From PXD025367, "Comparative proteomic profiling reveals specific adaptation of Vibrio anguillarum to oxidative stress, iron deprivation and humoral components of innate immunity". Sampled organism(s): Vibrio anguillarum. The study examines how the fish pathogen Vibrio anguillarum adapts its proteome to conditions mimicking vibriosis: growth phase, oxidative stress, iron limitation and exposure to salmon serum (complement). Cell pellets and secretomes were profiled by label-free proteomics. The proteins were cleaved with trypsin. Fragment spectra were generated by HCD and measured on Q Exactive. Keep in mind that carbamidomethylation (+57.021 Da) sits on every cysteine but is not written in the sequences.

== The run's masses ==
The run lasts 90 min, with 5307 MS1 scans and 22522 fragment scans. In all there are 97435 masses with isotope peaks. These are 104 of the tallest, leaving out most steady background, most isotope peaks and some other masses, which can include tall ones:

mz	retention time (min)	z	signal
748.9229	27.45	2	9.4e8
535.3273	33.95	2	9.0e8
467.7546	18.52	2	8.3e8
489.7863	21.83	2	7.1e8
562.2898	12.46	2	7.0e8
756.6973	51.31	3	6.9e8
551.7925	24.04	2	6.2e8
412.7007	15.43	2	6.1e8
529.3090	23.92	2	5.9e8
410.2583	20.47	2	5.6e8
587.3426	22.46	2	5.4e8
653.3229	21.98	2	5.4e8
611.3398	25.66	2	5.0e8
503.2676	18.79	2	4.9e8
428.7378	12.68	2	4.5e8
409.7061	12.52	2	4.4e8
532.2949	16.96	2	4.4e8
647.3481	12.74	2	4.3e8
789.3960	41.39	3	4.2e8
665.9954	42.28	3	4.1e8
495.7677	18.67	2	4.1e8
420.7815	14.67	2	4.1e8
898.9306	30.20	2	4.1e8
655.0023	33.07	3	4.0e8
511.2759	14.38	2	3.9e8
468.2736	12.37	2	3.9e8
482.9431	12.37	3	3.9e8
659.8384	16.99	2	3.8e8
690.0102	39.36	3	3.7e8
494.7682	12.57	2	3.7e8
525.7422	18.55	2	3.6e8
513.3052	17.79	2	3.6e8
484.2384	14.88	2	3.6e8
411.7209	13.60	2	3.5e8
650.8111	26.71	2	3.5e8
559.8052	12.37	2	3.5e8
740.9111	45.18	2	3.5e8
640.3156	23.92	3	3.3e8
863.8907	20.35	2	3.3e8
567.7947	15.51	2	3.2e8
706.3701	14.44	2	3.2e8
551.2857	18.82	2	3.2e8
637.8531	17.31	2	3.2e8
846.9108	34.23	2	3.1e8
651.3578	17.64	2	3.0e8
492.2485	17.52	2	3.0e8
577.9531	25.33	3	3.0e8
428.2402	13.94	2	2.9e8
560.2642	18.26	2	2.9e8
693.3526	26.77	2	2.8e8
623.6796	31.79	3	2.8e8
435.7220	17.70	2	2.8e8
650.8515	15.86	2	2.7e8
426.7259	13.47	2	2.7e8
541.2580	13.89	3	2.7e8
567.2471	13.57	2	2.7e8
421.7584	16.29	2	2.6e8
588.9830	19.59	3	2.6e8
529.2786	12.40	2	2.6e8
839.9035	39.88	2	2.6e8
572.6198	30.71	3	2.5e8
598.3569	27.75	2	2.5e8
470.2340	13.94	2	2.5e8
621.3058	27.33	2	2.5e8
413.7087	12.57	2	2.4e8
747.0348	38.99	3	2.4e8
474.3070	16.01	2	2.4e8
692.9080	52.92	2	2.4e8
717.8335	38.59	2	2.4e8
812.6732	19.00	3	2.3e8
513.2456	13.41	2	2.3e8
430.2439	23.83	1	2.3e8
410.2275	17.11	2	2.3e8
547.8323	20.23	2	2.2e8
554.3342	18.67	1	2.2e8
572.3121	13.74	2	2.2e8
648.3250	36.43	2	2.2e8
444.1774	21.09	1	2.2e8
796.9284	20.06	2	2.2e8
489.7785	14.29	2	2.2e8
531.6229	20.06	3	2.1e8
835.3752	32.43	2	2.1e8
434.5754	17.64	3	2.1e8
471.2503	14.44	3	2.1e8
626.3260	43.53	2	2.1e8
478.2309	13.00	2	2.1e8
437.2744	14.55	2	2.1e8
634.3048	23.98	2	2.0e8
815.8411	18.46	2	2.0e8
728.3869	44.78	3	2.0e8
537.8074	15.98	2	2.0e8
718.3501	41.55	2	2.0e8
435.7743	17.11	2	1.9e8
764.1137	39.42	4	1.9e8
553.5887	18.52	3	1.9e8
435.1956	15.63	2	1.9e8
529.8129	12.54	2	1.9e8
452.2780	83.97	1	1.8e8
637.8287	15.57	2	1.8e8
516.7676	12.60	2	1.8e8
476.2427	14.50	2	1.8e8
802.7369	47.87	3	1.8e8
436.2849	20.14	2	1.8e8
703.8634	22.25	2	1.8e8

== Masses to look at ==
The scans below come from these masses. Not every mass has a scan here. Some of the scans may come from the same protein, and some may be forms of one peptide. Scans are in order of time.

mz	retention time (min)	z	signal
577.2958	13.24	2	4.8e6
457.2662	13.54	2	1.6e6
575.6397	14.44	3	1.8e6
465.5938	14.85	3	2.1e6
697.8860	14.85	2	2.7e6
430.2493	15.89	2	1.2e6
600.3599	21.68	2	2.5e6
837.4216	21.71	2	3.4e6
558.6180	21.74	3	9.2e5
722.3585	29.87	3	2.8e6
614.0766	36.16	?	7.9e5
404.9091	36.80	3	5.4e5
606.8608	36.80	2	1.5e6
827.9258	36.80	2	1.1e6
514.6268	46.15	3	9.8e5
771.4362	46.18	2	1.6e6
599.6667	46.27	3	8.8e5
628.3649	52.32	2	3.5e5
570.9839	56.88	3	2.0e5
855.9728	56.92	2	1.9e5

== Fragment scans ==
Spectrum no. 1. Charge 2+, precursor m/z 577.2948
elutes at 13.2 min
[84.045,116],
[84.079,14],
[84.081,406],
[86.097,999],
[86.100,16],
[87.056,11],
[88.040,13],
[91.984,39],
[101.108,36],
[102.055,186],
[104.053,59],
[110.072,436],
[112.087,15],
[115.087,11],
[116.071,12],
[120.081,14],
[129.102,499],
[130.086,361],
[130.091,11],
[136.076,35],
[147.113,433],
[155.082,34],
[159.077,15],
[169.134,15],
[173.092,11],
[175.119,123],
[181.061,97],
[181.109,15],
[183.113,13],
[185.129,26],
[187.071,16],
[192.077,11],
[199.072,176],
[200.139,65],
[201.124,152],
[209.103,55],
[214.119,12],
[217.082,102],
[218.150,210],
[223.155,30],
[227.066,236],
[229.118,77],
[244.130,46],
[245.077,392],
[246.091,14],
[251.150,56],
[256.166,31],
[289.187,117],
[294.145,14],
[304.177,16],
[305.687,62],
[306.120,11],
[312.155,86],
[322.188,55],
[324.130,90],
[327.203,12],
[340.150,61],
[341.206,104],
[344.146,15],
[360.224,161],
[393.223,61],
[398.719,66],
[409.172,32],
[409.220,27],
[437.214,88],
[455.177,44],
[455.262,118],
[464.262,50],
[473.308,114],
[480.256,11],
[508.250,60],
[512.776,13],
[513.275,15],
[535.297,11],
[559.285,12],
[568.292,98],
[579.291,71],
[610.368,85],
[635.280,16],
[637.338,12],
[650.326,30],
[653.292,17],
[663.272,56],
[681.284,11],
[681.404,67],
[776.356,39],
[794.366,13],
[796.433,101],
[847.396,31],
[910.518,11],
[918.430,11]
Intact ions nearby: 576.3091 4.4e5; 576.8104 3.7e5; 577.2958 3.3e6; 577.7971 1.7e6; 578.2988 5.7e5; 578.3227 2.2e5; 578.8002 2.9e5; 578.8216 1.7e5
Call: EDIDAHLAAAK
Probability: 99%
From: Dihydrolipoyllysine-residue succinyltransferase component of 2-oxoglutarate dehydrogenase complex (odhB, A0ABD4QQP5)
Identified fragments: 86.097 imm. L/I; 129.102 y1-18; 110.072 imm. H; 147.113 y1; 84.081 imm. K-17; 245.077 b2; 130.086 y1-17; 227.066 b2-18; 218.150 y2; 102.055 a1; 360.224 y4; 201.124 y2-17; 455.262 y9^2; 289.187 y3; 84.045 imm. E-18; 473.308 y5; 341.206 y7^2; 217.082 a2; 796.433 y8; 568.292 precursor-18^2; 324.130 int(DAH); 437.214 int(IDAH); 610.368 y6; 229.118 int(DI); 681.404 y7; 398.719 y8^2; 200.139 y2-18; 305.687 y6^2; 393.223 int(AHLA); 340.150 b3-18; 663.272 b6-18; 251.150 int(HL); 322.188 int(AHL); 209.103 int(AH); 455.177 b4-18; 776.356 b7-18; 101.108 imm. K; 847.396 b8-18; 256.166 int(LAA); 223.155 int(HL-28); 185.129 int(LA); 653.292 a6; 187.071 int(DA); 344.146 int(DID); 181.109 int(AH-28); 159.077 int(DA-28); 513.275 y10^2 M+1; 88.040 imm. D; 794.366 b7; 512.776 y10^2; 327.203 int(LAAA); 214.119 int(AAA); 681.284 b6; 918.430 b9-18

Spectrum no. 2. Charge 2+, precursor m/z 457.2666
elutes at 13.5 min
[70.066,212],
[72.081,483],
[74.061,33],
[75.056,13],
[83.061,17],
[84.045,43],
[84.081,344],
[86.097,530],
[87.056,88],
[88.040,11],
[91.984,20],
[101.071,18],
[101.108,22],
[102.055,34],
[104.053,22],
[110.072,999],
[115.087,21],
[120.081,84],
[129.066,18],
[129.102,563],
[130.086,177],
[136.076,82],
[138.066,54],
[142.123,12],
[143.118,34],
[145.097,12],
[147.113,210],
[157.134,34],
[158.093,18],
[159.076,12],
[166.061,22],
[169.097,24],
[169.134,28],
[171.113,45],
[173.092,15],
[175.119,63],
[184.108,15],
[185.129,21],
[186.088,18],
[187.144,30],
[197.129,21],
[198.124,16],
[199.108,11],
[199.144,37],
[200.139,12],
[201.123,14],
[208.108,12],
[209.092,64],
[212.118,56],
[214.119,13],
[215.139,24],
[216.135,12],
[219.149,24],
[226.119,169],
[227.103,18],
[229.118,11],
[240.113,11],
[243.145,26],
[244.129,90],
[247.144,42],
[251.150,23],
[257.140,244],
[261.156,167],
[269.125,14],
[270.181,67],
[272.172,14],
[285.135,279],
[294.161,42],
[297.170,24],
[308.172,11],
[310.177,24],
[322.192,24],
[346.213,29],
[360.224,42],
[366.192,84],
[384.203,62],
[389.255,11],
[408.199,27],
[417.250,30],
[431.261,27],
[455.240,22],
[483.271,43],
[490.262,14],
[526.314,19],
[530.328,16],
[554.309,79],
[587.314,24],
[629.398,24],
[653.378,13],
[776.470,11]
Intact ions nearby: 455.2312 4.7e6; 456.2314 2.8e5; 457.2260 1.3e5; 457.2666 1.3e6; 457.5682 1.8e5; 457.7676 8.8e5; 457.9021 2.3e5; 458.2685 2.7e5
Call: HFVVAVNK
Probability: 99%
From: Sulfate adenylyltransferase subunit 1 (cysN, A0ABR9Z8F1)
Identified fragments: 110.072 imm. H; 129.102 y1-18; 72.081 imm. V; 84.081 imm. K-17; 285.135 b2; 257.140 a2; 147.113 y1; 130.086 y1-17; 261.156 y2; 244.129 y2-17; 87.056 imm. N; 120.081 imm. F; 366.192 b3-18; 554.309 b5; 270.181 int(VVA); 384.203 b3; 171.113 int(VA); 483.271 b4; 360.224 y3; 247.144 int(FV); 199.144 int(VV); 143.118 int(VA-28); 417.250 int(FVVA); 346.213 int(FVV); 431.261 y4; 243.145 y2-18; 219.149 int(FV-28); 629.398 y6; 101.108 imm. K; 526.314 a5; 530.328 y5; 653.378 b6; 214.119 int(VN); 216.135 y4^2; 776.470 y7

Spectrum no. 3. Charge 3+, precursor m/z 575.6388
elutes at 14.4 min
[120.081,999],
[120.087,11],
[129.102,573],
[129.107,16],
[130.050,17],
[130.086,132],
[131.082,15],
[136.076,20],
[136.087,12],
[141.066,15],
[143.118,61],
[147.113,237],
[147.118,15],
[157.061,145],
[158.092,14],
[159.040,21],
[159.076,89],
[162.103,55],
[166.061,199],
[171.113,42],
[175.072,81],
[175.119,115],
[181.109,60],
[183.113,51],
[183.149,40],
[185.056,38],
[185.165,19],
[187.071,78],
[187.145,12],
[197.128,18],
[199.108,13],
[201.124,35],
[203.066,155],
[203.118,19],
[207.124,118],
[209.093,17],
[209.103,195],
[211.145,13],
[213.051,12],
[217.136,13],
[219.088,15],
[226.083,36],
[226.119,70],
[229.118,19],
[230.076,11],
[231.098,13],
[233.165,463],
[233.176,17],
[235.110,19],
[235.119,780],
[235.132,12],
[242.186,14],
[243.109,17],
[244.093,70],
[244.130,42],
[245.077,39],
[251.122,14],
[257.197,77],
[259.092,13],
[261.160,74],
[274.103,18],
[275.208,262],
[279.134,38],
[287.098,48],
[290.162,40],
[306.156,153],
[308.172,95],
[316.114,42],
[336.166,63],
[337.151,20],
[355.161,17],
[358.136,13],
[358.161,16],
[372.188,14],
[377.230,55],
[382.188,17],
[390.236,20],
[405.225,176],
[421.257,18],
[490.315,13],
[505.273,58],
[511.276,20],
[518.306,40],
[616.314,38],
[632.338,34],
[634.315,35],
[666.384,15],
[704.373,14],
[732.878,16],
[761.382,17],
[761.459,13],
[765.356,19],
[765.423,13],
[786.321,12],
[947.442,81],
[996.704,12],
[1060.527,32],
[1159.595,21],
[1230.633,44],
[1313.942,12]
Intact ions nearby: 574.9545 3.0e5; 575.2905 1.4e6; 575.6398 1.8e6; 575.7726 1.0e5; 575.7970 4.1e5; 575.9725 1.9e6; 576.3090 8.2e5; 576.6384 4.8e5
Call: IFPHAVIGEENQDKK
Probability: 99%
From: Acyl-[acyl-carrier-protein]--UDP-N-acetylglucosamine O-acyltransferase (lpxA, A0A1E5FJC8)
Identified fragments: 120.081 imm. F; 129.102 y1-18; 233.165 a2; 275.208 y2; 147.113 y1; 405.225 int(PHAV); 306.156 int(PHA); 130.086 y1-17; 308.172 int(HAV); 947.442 y8; 257.197 y2-18; 261.160 b2; 1230.633 y11; 316.114 int(GEE); 518.306 int(PHAVI); 632.338 y5; 1060.527 y9; 1159.595 y10; 390.236 y3; 421.257 int(HAVI); 382.188 int(FPH); 761.382 y6; 732.878 y13^2; 372.188 y6-18^2; 358.136 int(NQD)

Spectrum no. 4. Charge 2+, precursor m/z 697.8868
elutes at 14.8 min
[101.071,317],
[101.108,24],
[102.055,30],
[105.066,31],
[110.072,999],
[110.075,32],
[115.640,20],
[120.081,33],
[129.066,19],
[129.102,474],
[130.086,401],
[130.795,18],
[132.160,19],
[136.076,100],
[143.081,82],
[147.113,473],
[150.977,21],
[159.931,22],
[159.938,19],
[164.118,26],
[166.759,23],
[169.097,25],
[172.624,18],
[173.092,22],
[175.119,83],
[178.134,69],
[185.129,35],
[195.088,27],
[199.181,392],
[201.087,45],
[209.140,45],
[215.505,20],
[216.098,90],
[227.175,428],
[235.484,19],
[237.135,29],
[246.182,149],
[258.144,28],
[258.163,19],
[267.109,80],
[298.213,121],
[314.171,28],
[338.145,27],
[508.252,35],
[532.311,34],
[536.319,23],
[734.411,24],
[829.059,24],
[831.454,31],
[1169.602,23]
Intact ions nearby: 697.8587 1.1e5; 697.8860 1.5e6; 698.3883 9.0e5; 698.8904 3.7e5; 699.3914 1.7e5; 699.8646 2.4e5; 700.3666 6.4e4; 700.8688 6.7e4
Call: LLAEHGLEASQVK
Probability: 99%
From: Dihydrolipoyllysine-residue succinyltransferase component of 2-oxoglutarate dehydrogenase complex (odhB, A0ABD4QQP5)
Identified fragments: 110.072 imm. H; 129.102 y1-18; 147.113 y1; 227.175 b2; 130.086 y1-17; 199.181 a2; 101.071 imm. Q; 246.182 y2; 298.213 b3; 216.098 int(SQ); 267.109 int(EH); 201.087 int(AE); 185.129 int(LA); 532.311 y5; 831.454 y8; 102.055 imm. E; 314.171 int(LAE); 338.145 int(AEH); 195.088 int(HG); 101.108 imm. K; 173.092 int(AE-28)

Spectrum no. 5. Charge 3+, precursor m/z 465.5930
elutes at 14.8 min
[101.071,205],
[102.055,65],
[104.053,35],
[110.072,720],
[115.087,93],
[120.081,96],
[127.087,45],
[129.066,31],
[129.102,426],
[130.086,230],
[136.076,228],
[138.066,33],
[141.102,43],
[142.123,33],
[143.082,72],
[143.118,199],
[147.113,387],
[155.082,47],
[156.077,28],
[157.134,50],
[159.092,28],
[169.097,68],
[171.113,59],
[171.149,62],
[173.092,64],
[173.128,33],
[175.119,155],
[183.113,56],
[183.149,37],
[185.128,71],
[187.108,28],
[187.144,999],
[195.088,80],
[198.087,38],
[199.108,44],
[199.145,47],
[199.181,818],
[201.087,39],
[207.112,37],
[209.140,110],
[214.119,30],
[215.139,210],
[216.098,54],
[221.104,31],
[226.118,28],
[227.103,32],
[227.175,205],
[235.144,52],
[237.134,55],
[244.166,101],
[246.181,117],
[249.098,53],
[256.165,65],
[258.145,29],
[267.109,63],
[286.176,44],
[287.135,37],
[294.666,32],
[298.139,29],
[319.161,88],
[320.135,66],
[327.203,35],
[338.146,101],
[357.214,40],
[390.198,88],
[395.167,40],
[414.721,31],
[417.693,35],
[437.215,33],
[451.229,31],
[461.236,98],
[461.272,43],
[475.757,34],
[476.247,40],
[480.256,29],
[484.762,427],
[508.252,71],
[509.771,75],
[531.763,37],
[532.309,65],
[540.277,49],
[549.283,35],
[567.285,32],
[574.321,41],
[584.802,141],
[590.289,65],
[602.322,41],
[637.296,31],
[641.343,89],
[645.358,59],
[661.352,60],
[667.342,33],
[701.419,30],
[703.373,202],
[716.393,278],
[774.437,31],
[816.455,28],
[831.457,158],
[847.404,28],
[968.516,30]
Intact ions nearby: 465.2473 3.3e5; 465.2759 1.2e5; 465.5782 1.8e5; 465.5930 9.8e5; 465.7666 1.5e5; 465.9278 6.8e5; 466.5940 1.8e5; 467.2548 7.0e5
Same neutral mass as scan 4, at another charge and at about the same time. Recurring here: scan 4's b2, y1, y2, y5 and y8.
Call: LLAEHGLEASQVK
Probability: 99%
From: Dihydrolipoyllysine-residue succinyltransferase component of 2-oxoglutarate dehydrogenase complex (odhB, A0ABD4QQP5)
Identified fragments: 199.181 a2; 110.072 imm. H; 484.762 y9^2; 129.102 y1-18; 147.113 y1; 130.086 y1-17; 227.175 b2; 101.071 imm. Q; 831.457 y8; 584.802 y11^2; 246.181 y2; 338.146 int(AEH); 641.343 y12^2; 320.135 int(AEH-18); 102.055 imm. E; 532.309 y5; 661.352 y6; 540.277 y10-18^2; 461.272 y4; 395.167 int(AEHG); 357.214 y3-17; 476.247 y9-17^2; 287.135 int(ASQ); 549.283 y10^2; 475.757 y9-18^2; 437.215 int(EHGL); 774.437 y7; 451.229 int(LAEH); 968.516 y9; 258.145 y5-17^2

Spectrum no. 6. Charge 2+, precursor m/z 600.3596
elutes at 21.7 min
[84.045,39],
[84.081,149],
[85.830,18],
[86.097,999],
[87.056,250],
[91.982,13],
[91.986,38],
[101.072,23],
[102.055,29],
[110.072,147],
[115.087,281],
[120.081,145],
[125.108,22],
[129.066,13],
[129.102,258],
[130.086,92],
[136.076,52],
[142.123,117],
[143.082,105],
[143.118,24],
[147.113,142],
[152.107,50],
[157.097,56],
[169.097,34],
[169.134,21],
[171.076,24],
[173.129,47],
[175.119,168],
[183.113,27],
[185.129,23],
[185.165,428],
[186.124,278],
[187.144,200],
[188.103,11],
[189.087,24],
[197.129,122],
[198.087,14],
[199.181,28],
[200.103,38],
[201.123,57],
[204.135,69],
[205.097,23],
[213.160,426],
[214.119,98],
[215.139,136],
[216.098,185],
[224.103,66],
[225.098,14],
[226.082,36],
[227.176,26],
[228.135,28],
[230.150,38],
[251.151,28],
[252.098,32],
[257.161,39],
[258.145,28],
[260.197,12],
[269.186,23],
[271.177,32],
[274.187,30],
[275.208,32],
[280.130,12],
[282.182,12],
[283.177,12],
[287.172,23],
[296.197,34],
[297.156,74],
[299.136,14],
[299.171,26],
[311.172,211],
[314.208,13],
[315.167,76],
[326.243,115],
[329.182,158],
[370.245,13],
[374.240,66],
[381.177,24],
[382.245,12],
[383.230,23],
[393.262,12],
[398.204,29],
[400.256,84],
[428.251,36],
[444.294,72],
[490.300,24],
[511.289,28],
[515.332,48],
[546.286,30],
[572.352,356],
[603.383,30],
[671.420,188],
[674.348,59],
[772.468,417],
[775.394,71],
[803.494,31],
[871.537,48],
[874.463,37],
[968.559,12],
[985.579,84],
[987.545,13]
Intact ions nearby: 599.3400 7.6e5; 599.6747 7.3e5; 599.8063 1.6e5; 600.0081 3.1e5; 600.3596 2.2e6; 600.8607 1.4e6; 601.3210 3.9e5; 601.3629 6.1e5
Call: LTNVTVGAGLVR
Probability: 99%
From: Sulfate adenylyltransferase subunit 1 (cysN, A0ABR9Z8F1)
Identified fragments: 86.097 imm. L/I; 772.468 y8; 572.352 y6; 87.056 imm. N; 311.172 b3-18; 187.144 a2; 671.420 y7; 175.119 y1; 329.182 b3; 215.139 b2; 197.129 b2-18; 985.579 y10; 400.256 a4; 315.167 int(TNV); 297.156 int(TNV-18); 444.294 y4; 871.537 y9; 515.332 y5; 257.161 y2-17; 428.251 b4; 274.187 y2; 511.289 b5-18; 228.135 int(VGA); 258.145 int(TVG); 299.171 int(GAGL); 370.245 y3-17; 968.559 y10-17

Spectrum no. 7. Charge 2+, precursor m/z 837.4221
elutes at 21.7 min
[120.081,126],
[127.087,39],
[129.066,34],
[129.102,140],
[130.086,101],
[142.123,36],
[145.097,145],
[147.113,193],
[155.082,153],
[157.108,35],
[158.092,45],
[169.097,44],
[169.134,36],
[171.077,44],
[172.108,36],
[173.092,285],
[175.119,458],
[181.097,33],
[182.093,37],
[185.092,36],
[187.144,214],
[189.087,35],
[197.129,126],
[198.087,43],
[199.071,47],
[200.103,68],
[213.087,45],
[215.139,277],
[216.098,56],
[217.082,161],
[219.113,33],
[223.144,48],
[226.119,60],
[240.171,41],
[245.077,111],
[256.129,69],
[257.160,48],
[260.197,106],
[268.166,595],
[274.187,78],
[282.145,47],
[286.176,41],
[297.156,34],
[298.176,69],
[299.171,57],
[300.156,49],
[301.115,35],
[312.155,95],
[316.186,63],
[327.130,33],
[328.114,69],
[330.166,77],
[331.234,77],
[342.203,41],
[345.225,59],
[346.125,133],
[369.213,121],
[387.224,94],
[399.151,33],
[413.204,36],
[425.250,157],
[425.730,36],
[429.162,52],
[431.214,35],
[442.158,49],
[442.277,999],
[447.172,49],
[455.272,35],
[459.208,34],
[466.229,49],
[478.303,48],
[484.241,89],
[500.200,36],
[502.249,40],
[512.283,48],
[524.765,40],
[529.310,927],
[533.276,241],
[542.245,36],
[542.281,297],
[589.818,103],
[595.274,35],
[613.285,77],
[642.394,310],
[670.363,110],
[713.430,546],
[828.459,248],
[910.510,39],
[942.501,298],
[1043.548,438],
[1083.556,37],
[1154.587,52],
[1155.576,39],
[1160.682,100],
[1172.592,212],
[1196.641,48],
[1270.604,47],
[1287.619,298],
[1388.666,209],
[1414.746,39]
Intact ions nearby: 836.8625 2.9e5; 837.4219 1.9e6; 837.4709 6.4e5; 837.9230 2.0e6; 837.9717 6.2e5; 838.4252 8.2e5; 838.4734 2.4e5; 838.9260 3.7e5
Call: ATLTDETNDALSPAVR
Probability: 99%
From: Dihydrolipoyllysine-residue succinyltransferase component of 2-oxoglutarate dehydrogenase complex (odhB, A0ABD4QQP5)
Identified fragments: 442.277 y4; 529.310 y5; 268.166 b3-18; 713.430 y7; 175.119 y1; 1043.548 y10; 642.394 y6; 942.501 y9; 1287.619 y12; 173.092 b2; 215.139 int(TL); 828.459 y8; 187.144 int(TL-28); 1172.592 y11; 1388.666 y13; 217.082 int(TD); 425.250 y4-17; 155.082 b2-18; 145.097 a2; 346.125 int(TDE); 197.129 int(TL-18); 369.213 b4-18; 245.077 int(DE); 312.155 int(LTD-18); 387.224 b4; 484.241 b5-18; 274.187 y2; 613.285 b6-18; 330.166 int(LTD); 256.129 int(SPA); 328.114 int(TDE-18); 298.176 int(LSP); 316.186 int(TLT); 345.225 y3; 216.098 int(TN); 1154.587 y11-18; 447.172 int(TDET); 300.156 int(DAL); 257.160 y2-17; 512.283 y5-17; 199.071 int(TD-18); 158.092 y1-17; 169.097 int(PA); 198.087 int(TN-18); 286.176 b3; 502.249 b5; 185.092 int(SP); 157.108 y1-18; 431.214 int(TLTD); 301.115 int(NDA); 189.087 int(TD-28); 459.208 int(LTDE)

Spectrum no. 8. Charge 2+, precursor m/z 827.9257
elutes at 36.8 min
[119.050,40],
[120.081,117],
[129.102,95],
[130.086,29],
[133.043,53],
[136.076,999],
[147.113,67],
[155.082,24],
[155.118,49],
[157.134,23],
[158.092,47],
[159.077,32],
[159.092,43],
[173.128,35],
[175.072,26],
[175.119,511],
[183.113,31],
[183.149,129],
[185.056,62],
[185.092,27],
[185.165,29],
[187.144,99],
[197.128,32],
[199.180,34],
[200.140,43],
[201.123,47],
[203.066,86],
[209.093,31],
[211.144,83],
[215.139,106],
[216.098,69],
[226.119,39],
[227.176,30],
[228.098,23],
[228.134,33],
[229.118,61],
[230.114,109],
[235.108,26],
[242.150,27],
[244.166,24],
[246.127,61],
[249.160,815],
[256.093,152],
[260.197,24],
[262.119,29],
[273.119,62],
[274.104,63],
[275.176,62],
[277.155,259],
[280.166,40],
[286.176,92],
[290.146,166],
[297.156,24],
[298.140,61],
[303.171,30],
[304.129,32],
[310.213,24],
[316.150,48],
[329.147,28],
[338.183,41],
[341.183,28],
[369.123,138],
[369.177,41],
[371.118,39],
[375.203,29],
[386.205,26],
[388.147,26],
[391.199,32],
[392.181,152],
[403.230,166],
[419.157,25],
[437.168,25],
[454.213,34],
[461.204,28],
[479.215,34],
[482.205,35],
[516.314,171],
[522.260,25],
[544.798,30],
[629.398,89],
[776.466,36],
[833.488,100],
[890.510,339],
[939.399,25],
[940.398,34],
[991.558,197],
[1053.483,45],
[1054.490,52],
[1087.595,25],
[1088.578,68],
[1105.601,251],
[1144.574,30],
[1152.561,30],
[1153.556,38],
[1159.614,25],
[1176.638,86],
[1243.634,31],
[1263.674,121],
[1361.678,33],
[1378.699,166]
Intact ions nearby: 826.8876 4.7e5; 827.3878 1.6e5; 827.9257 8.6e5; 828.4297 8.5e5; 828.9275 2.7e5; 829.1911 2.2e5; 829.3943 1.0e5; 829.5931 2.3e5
Call: YLDSANTGGFIIIDR
Probability: 99%
From: Sulfate adenylyltransferase subunit 1 (cysN, A0ABR9Z8F1)
Identified fragments: 136.076 imm. Y; 249.160 a2; 175.119 y1; 890.510 y8; 277.155 b2; 1105.601 y10; 991.558 y9; 516.314 y4; 290.146 y2; 1378.699 y13; 403.230 y3; 392.181 b3; 256.093 int(DSA-18); 1263.674 y12; 120.081 imm. F; 833.488 y7; 629.398 y5; 203.066 int(DS); 1176.638 y11; 216.098 int(NT); 1088.578 y10-17; 274.104 int(DSA); 273.119 y2-17; 185.056 int(DS-18); 229.118 int(LD); 298.140 int(LDS-18); 316.150 int(LDS); 201.123 int(LD-28); 158.092 y1-17; 776.466 y6; 199.180 int(II-28); 479.215 b4; 1361.678 y13-17; 159.077 int(SA); 227.176 int(II); 375.203 int(GGFI); 262.119 int(GGF); 461.204 b4-18; 388.147 int(DSAN); 386.205 y3-17; 175.072 int(DS-28); 1087.595 y10-18; 1159.614 y11-17

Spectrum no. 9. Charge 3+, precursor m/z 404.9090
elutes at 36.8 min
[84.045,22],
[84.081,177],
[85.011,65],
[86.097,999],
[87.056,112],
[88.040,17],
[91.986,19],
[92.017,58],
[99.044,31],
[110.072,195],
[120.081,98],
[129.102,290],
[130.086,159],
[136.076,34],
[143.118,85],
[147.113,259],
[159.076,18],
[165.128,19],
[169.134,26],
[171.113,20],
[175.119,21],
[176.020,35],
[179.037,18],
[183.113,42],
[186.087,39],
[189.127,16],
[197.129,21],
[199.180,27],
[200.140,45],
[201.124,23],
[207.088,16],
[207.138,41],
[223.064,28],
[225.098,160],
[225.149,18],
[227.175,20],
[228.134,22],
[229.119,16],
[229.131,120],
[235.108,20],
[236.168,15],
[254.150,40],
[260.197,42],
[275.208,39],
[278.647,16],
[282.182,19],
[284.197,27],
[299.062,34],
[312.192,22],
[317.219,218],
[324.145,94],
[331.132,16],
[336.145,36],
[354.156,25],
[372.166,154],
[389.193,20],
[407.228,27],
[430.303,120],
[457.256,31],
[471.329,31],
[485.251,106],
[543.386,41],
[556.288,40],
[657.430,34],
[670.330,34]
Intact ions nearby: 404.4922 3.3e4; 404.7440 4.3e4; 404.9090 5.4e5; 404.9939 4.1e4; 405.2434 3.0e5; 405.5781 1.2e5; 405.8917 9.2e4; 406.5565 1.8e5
Call: HSFIANLLGLK
Probability: 99%
From: Sulfate adenylyltransferase subunit 1 (cysN, A0ABR9Z8F1)
Identified fragments: 86.097 imm. L/I; 129.102 y1-18; 147.113 y1; 317.219 y3; 110.072 imm. H; 84.081 imm. K-17; 225.098 b2; 130.086 y1-17; 372.166 b3; 430.303 y4; 87.056 imm. N; 485.251 b4; 120.081 imm. F; 143.118 int(LG-28); 200.140 int(NL-28); 260.197 y2; 543.386 y5; 556.288 b5; 186.087 int(AN); 670.330 b6; 657.430 y6; 457.256 a4; 199.180 int(LL-28); 284.197 int(LLG); 354.156 b3-18; 228.134 int(NL); 227.175 int(LL); 171.113 int(LG); 235.108 int(SF); 207.088 b2-18; 278.647 b5^2

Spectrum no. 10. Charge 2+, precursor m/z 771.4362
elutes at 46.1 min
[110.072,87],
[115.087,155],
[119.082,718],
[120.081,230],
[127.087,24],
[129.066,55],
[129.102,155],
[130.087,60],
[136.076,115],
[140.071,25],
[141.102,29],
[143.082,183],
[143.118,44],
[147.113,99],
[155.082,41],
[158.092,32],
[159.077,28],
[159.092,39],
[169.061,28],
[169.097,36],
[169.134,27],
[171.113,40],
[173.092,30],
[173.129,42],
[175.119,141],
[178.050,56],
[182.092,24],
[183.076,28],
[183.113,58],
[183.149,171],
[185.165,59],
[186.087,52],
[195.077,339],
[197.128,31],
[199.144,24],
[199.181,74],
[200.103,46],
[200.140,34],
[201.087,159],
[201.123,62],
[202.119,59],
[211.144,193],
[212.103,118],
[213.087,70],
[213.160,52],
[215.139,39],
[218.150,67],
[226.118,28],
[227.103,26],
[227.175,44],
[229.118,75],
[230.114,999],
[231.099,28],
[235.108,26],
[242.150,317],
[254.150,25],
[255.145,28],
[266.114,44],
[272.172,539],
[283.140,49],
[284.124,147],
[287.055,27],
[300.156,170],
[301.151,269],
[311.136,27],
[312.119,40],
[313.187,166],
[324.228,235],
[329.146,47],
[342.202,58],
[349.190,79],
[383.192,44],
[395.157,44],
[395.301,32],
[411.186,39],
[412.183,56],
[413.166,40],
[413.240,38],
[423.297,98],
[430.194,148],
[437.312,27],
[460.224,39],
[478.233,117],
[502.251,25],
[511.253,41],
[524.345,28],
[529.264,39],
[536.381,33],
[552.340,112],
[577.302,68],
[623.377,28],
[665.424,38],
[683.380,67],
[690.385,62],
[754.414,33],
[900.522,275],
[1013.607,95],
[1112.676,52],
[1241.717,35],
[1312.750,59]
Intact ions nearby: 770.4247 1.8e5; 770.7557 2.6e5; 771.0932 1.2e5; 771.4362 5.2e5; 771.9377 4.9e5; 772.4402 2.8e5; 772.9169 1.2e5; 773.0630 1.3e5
Call: TQAEVLPILVEMAK
Probability: 99%
From: Acyl-[acyl-carrier-protein]--UDP-N-acetylglucosamine O-acyltransferase (lpxA, A0A1E5FJC8)
Identified fragments: 230.114 b2; 900.522 y8; 301.151 b3; 324.228 int(LPI); 300.156 int(AEV); 129.102 y1-18; 430.194 b4; 284.124 b3-17; 212.103 b2-18; 478.233 y4; 552.340 int(PILVE); 147.113 y1; 423.297 int(VLPI); 1013.607 y9; 349.190 y3; 213.087 b2-17; 577.302 y5; 683.380 int(PILVEM); 218.150 y2; 201.123 y2-17; 690.385 y6; 130.087 y1-17; 202.119 a2; 1312.750 y12; 342.202 int(EVL); 412.183 b4-18; 1112.676 y10; 283.140 b3-18; 329.146 int(QAE); 511.253 b5-18; 413.166 b4-17; 460.224 y4-18; 529.264 b5; 413.240 int(AEVL); 1241.717 y11; 200.140 y2-18; 437.312 int(LPIL); 311.136 int(QAE-18)

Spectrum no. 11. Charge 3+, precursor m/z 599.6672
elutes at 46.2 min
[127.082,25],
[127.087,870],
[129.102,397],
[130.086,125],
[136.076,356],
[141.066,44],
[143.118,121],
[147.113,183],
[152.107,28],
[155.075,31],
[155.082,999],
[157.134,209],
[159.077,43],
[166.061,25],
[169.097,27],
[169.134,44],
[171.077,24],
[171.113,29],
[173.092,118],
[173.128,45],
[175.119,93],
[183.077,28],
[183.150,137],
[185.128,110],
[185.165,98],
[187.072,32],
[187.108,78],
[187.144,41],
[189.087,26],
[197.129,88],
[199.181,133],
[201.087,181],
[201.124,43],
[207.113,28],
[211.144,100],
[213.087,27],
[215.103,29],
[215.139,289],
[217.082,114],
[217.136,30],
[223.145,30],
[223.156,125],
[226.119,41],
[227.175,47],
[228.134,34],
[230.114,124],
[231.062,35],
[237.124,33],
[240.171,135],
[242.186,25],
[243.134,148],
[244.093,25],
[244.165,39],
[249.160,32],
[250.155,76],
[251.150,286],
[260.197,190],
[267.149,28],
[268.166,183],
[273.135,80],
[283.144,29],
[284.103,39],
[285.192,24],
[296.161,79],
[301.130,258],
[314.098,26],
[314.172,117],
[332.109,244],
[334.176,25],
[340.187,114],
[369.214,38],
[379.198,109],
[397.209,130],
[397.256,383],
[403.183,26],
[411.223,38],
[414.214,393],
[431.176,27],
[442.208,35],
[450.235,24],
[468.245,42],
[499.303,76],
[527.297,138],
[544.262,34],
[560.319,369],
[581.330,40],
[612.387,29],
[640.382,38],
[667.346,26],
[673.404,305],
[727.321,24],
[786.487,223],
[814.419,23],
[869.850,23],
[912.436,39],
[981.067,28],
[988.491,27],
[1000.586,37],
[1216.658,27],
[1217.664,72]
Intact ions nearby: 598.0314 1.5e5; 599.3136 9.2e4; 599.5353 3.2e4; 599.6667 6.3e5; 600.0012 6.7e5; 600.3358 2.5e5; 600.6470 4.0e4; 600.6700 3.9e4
Call: GPLEALTDDVLIYHLK
Probability: 99%
From: DUF1040 family protein (DYL72_07795, A0A1Q1JE55)
Identified fragments: 155.082 b2; 127.087 a2; 129.102 y1-18; 414.214 int(IYH); 397.256 y3; 560.319 y4; 136.076 imm. Y; 673.404 y5; 215.139 int(LT); 251.150 int(HL); 301.130 int(YH); 332.109 int(TDD); 786.487 y6; 157.134 int(AL-28); 260.197 y2; 268.166 b3; 147.113 y1; 201.087 int(EA); 243.134 int(LE); 527.297 int(LIYH); 183.150 int(PL-28); 240.171 a3; 199.181 int(LI-28); 397.209 b4; 223.156 int(HL-28); 130.086 y1-17; 173.092 int(EA-28); 314.172 int(LEA); 340.187 int(PLE); 217.082 int(TD); 185.128 int(AL); 379.198 b4-18; 211.144 int(PL); 197.129 int(LT-18); 273.135 int(YH-28); 296.161 int(LEA-18); 187.108 int(DV-28); 250.155 b3-18; 227.175 int(LI); 468.245 b5; 187.144 int(LT-28); 581.330 b6; 912.436 b9; 411.223 int(PLEA); 369.214 a4; 1000.586 y8; 231.062 int(DD); 215.103 int(DV); 183.077 int(EA-18); 431.176 int(TDDV); 1216.658 y10; 189.087 int(TD-28); 314.098 int(TDD-18); 242.186 y2-18; 450.235 b5-18

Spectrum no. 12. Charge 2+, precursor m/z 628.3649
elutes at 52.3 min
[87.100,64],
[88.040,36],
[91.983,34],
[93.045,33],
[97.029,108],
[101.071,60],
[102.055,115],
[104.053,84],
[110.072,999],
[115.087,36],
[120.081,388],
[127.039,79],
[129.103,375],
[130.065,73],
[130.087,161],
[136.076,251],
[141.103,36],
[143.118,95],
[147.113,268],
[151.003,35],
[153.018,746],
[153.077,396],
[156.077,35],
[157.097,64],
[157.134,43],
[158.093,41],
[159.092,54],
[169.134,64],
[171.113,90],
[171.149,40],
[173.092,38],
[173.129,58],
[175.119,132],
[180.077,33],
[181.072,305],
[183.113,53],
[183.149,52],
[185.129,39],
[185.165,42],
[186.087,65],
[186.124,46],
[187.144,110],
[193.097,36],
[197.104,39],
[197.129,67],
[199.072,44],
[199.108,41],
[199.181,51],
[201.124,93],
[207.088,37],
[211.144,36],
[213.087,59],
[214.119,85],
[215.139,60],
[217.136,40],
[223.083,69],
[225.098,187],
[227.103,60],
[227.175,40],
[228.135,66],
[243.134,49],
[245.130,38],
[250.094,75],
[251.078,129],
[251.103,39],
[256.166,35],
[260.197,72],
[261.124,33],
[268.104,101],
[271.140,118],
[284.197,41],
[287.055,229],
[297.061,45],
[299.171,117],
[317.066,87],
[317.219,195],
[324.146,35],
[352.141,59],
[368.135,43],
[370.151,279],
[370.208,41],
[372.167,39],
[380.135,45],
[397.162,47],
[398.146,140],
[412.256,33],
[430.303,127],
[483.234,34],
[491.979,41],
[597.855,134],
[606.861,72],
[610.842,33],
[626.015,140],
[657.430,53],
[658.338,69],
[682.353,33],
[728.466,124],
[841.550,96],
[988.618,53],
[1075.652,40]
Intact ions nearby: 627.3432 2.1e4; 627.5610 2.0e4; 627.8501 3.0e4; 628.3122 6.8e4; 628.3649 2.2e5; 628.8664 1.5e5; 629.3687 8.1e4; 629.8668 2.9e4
Against scan 9, the neutral mass is about 43.01 Da heavier. Recurring here: that scan's y1, y2, y3, y4 and y6. Shifted by that mass: scan 9's b2 to 268.104.
Call: (carb)-HSFIANLLGLK
Probability: 90%
From: Sulfate adenylyltransferase subunit 1 (cysN, A0ABR9Z8F1)
Identified fragments: 110.072 imm. H; 153.077 a1; 120.081 imm. F; 129.103 y1-18; 181.072 b1; 147.113 y1; 317.219 y3; 130.087 y1-17; 430.303 y4; 728.466 y7; 299.171 int(IAN); 268.104 b2; 841.550 y8; 250.094 b2-18; 260.197 y2; 657.430 y6; 988.618 y9; 397.162 b3-18; 284.197 int(LLG); 1075.652 y10; 412.256 int(IANL)

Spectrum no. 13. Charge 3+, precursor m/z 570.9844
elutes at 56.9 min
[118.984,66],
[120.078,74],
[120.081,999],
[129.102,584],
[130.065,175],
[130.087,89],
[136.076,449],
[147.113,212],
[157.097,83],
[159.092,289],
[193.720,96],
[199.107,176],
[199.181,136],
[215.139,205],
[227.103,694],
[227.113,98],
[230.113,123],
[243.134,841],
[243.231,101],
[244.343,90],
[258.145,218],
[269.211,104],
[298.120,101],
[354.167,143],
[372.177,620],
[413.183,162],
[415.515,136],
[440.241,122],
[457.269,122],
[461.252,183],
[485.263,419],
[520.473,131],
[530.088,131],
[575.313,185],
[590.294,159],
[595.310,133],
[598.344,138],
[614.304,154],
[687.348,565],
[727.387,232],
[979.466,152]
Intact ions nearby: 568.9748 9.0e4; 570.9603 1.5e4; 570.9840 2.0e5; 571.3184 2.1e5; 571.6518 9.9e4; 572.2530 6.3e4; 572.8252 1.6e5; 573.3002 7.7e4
Call: IEELIELLAPEWQK
Probability: 99%
From: DUF1040 family protein (DYL72_07795, A0A1Q1JE55)
Identified fragments: 243.134 b2; 227.103 int(PE); 372.177 b3; 129.102 y1-18; 687.348 y5; 485.263 b4; 159.092 imm. W; 727.387 b6; 258.145 y2-17; 147.113 y1; 215.139 a2; 461.252 y3; 199.107 int(PE-28); 413.183 int(PEW); 590.294 y4; 354.167 b3-18; 598.344 b5; 457.269 a4; 130.087 y1-17

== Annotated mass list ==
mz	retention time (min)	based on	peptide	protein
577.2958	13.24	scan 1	EDIDAHLAAAK	odhB
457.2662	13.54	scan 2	HFVVAVNK	cysN
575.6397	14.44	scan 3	IFPHAVIGEENQDKK	lpxA
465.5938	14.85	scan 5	LLAEHGLEASQVK	odhB
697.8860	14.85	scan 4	LLAEHGLEASQVK	odhB
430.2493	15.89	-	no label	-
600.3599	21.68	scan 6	LTNVTVGAGLVR	cysN
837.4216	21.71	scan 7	ATLTDETNDALSPAVR	odhB
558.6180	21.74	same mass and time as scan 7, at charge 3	ATLTDETNDALSPAVR	odhB
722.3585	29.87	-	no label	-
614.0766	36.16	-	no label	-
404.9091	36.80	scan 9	HSFIANLLGLK	cysN
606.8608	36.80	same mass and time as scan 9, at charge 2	HSFIANLLGLK	cysN
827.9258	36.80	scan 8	YLDSANTGGFIIIDR	cysN
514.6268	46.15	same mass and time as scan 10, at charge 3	TQAEVLPILVEMAK	lpxA
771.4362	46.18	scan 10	TQAEVLPILVEMAK	lpxA
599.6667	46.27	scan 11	GPLEALTDDVLIYHLK	DUF1040 family protein (A0A1Q1JE55)
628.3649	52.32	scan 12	(carb)-HSFIANLLGLK	cysN
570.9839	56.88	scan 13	IEELIELLAPEWQK	DUF1040 family protein (A0A1Q1JE55)
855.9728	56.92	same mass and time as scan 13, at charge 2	IEELIELLAPEWQK	DUF1040 family protein (A0A1Q1JE55)

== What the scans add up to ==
- Scans 1, 4, 5 and 7: 3 peptides of Dihydrolipoyllysine-residue succinyltransferase component of 2-oxoglutarate dehydrogenase complex (odhB, A0ABD4QQP5). These scans cover residues 103-118, 120-132 and 143-153 of its 402 residues.
- Scans 2, 6, 8, 9 and 12: 4 peptides of Sulfate adenylyltransferase subunit 1 (cysN, A0ABR9Z8F1). These scans cover residues 150-168 and 408-434 of its 476 residues.
- Scans 3 and 10: 2 peptides of Acyl-[acyl-carrier-protein]--UDP-N-acetylglucosamine O-acyltransferase (lpxA, A0A1E5FJC8). These scans cover residues 62-76 and 228-241 of its 262 residues.
- Scans 11 and 13: 2 peptides of DUF1040 family protein (DYL72_07795, A0A1Q1JE55). These scans cover residues 6-19 and 40-55 of its 88 residues.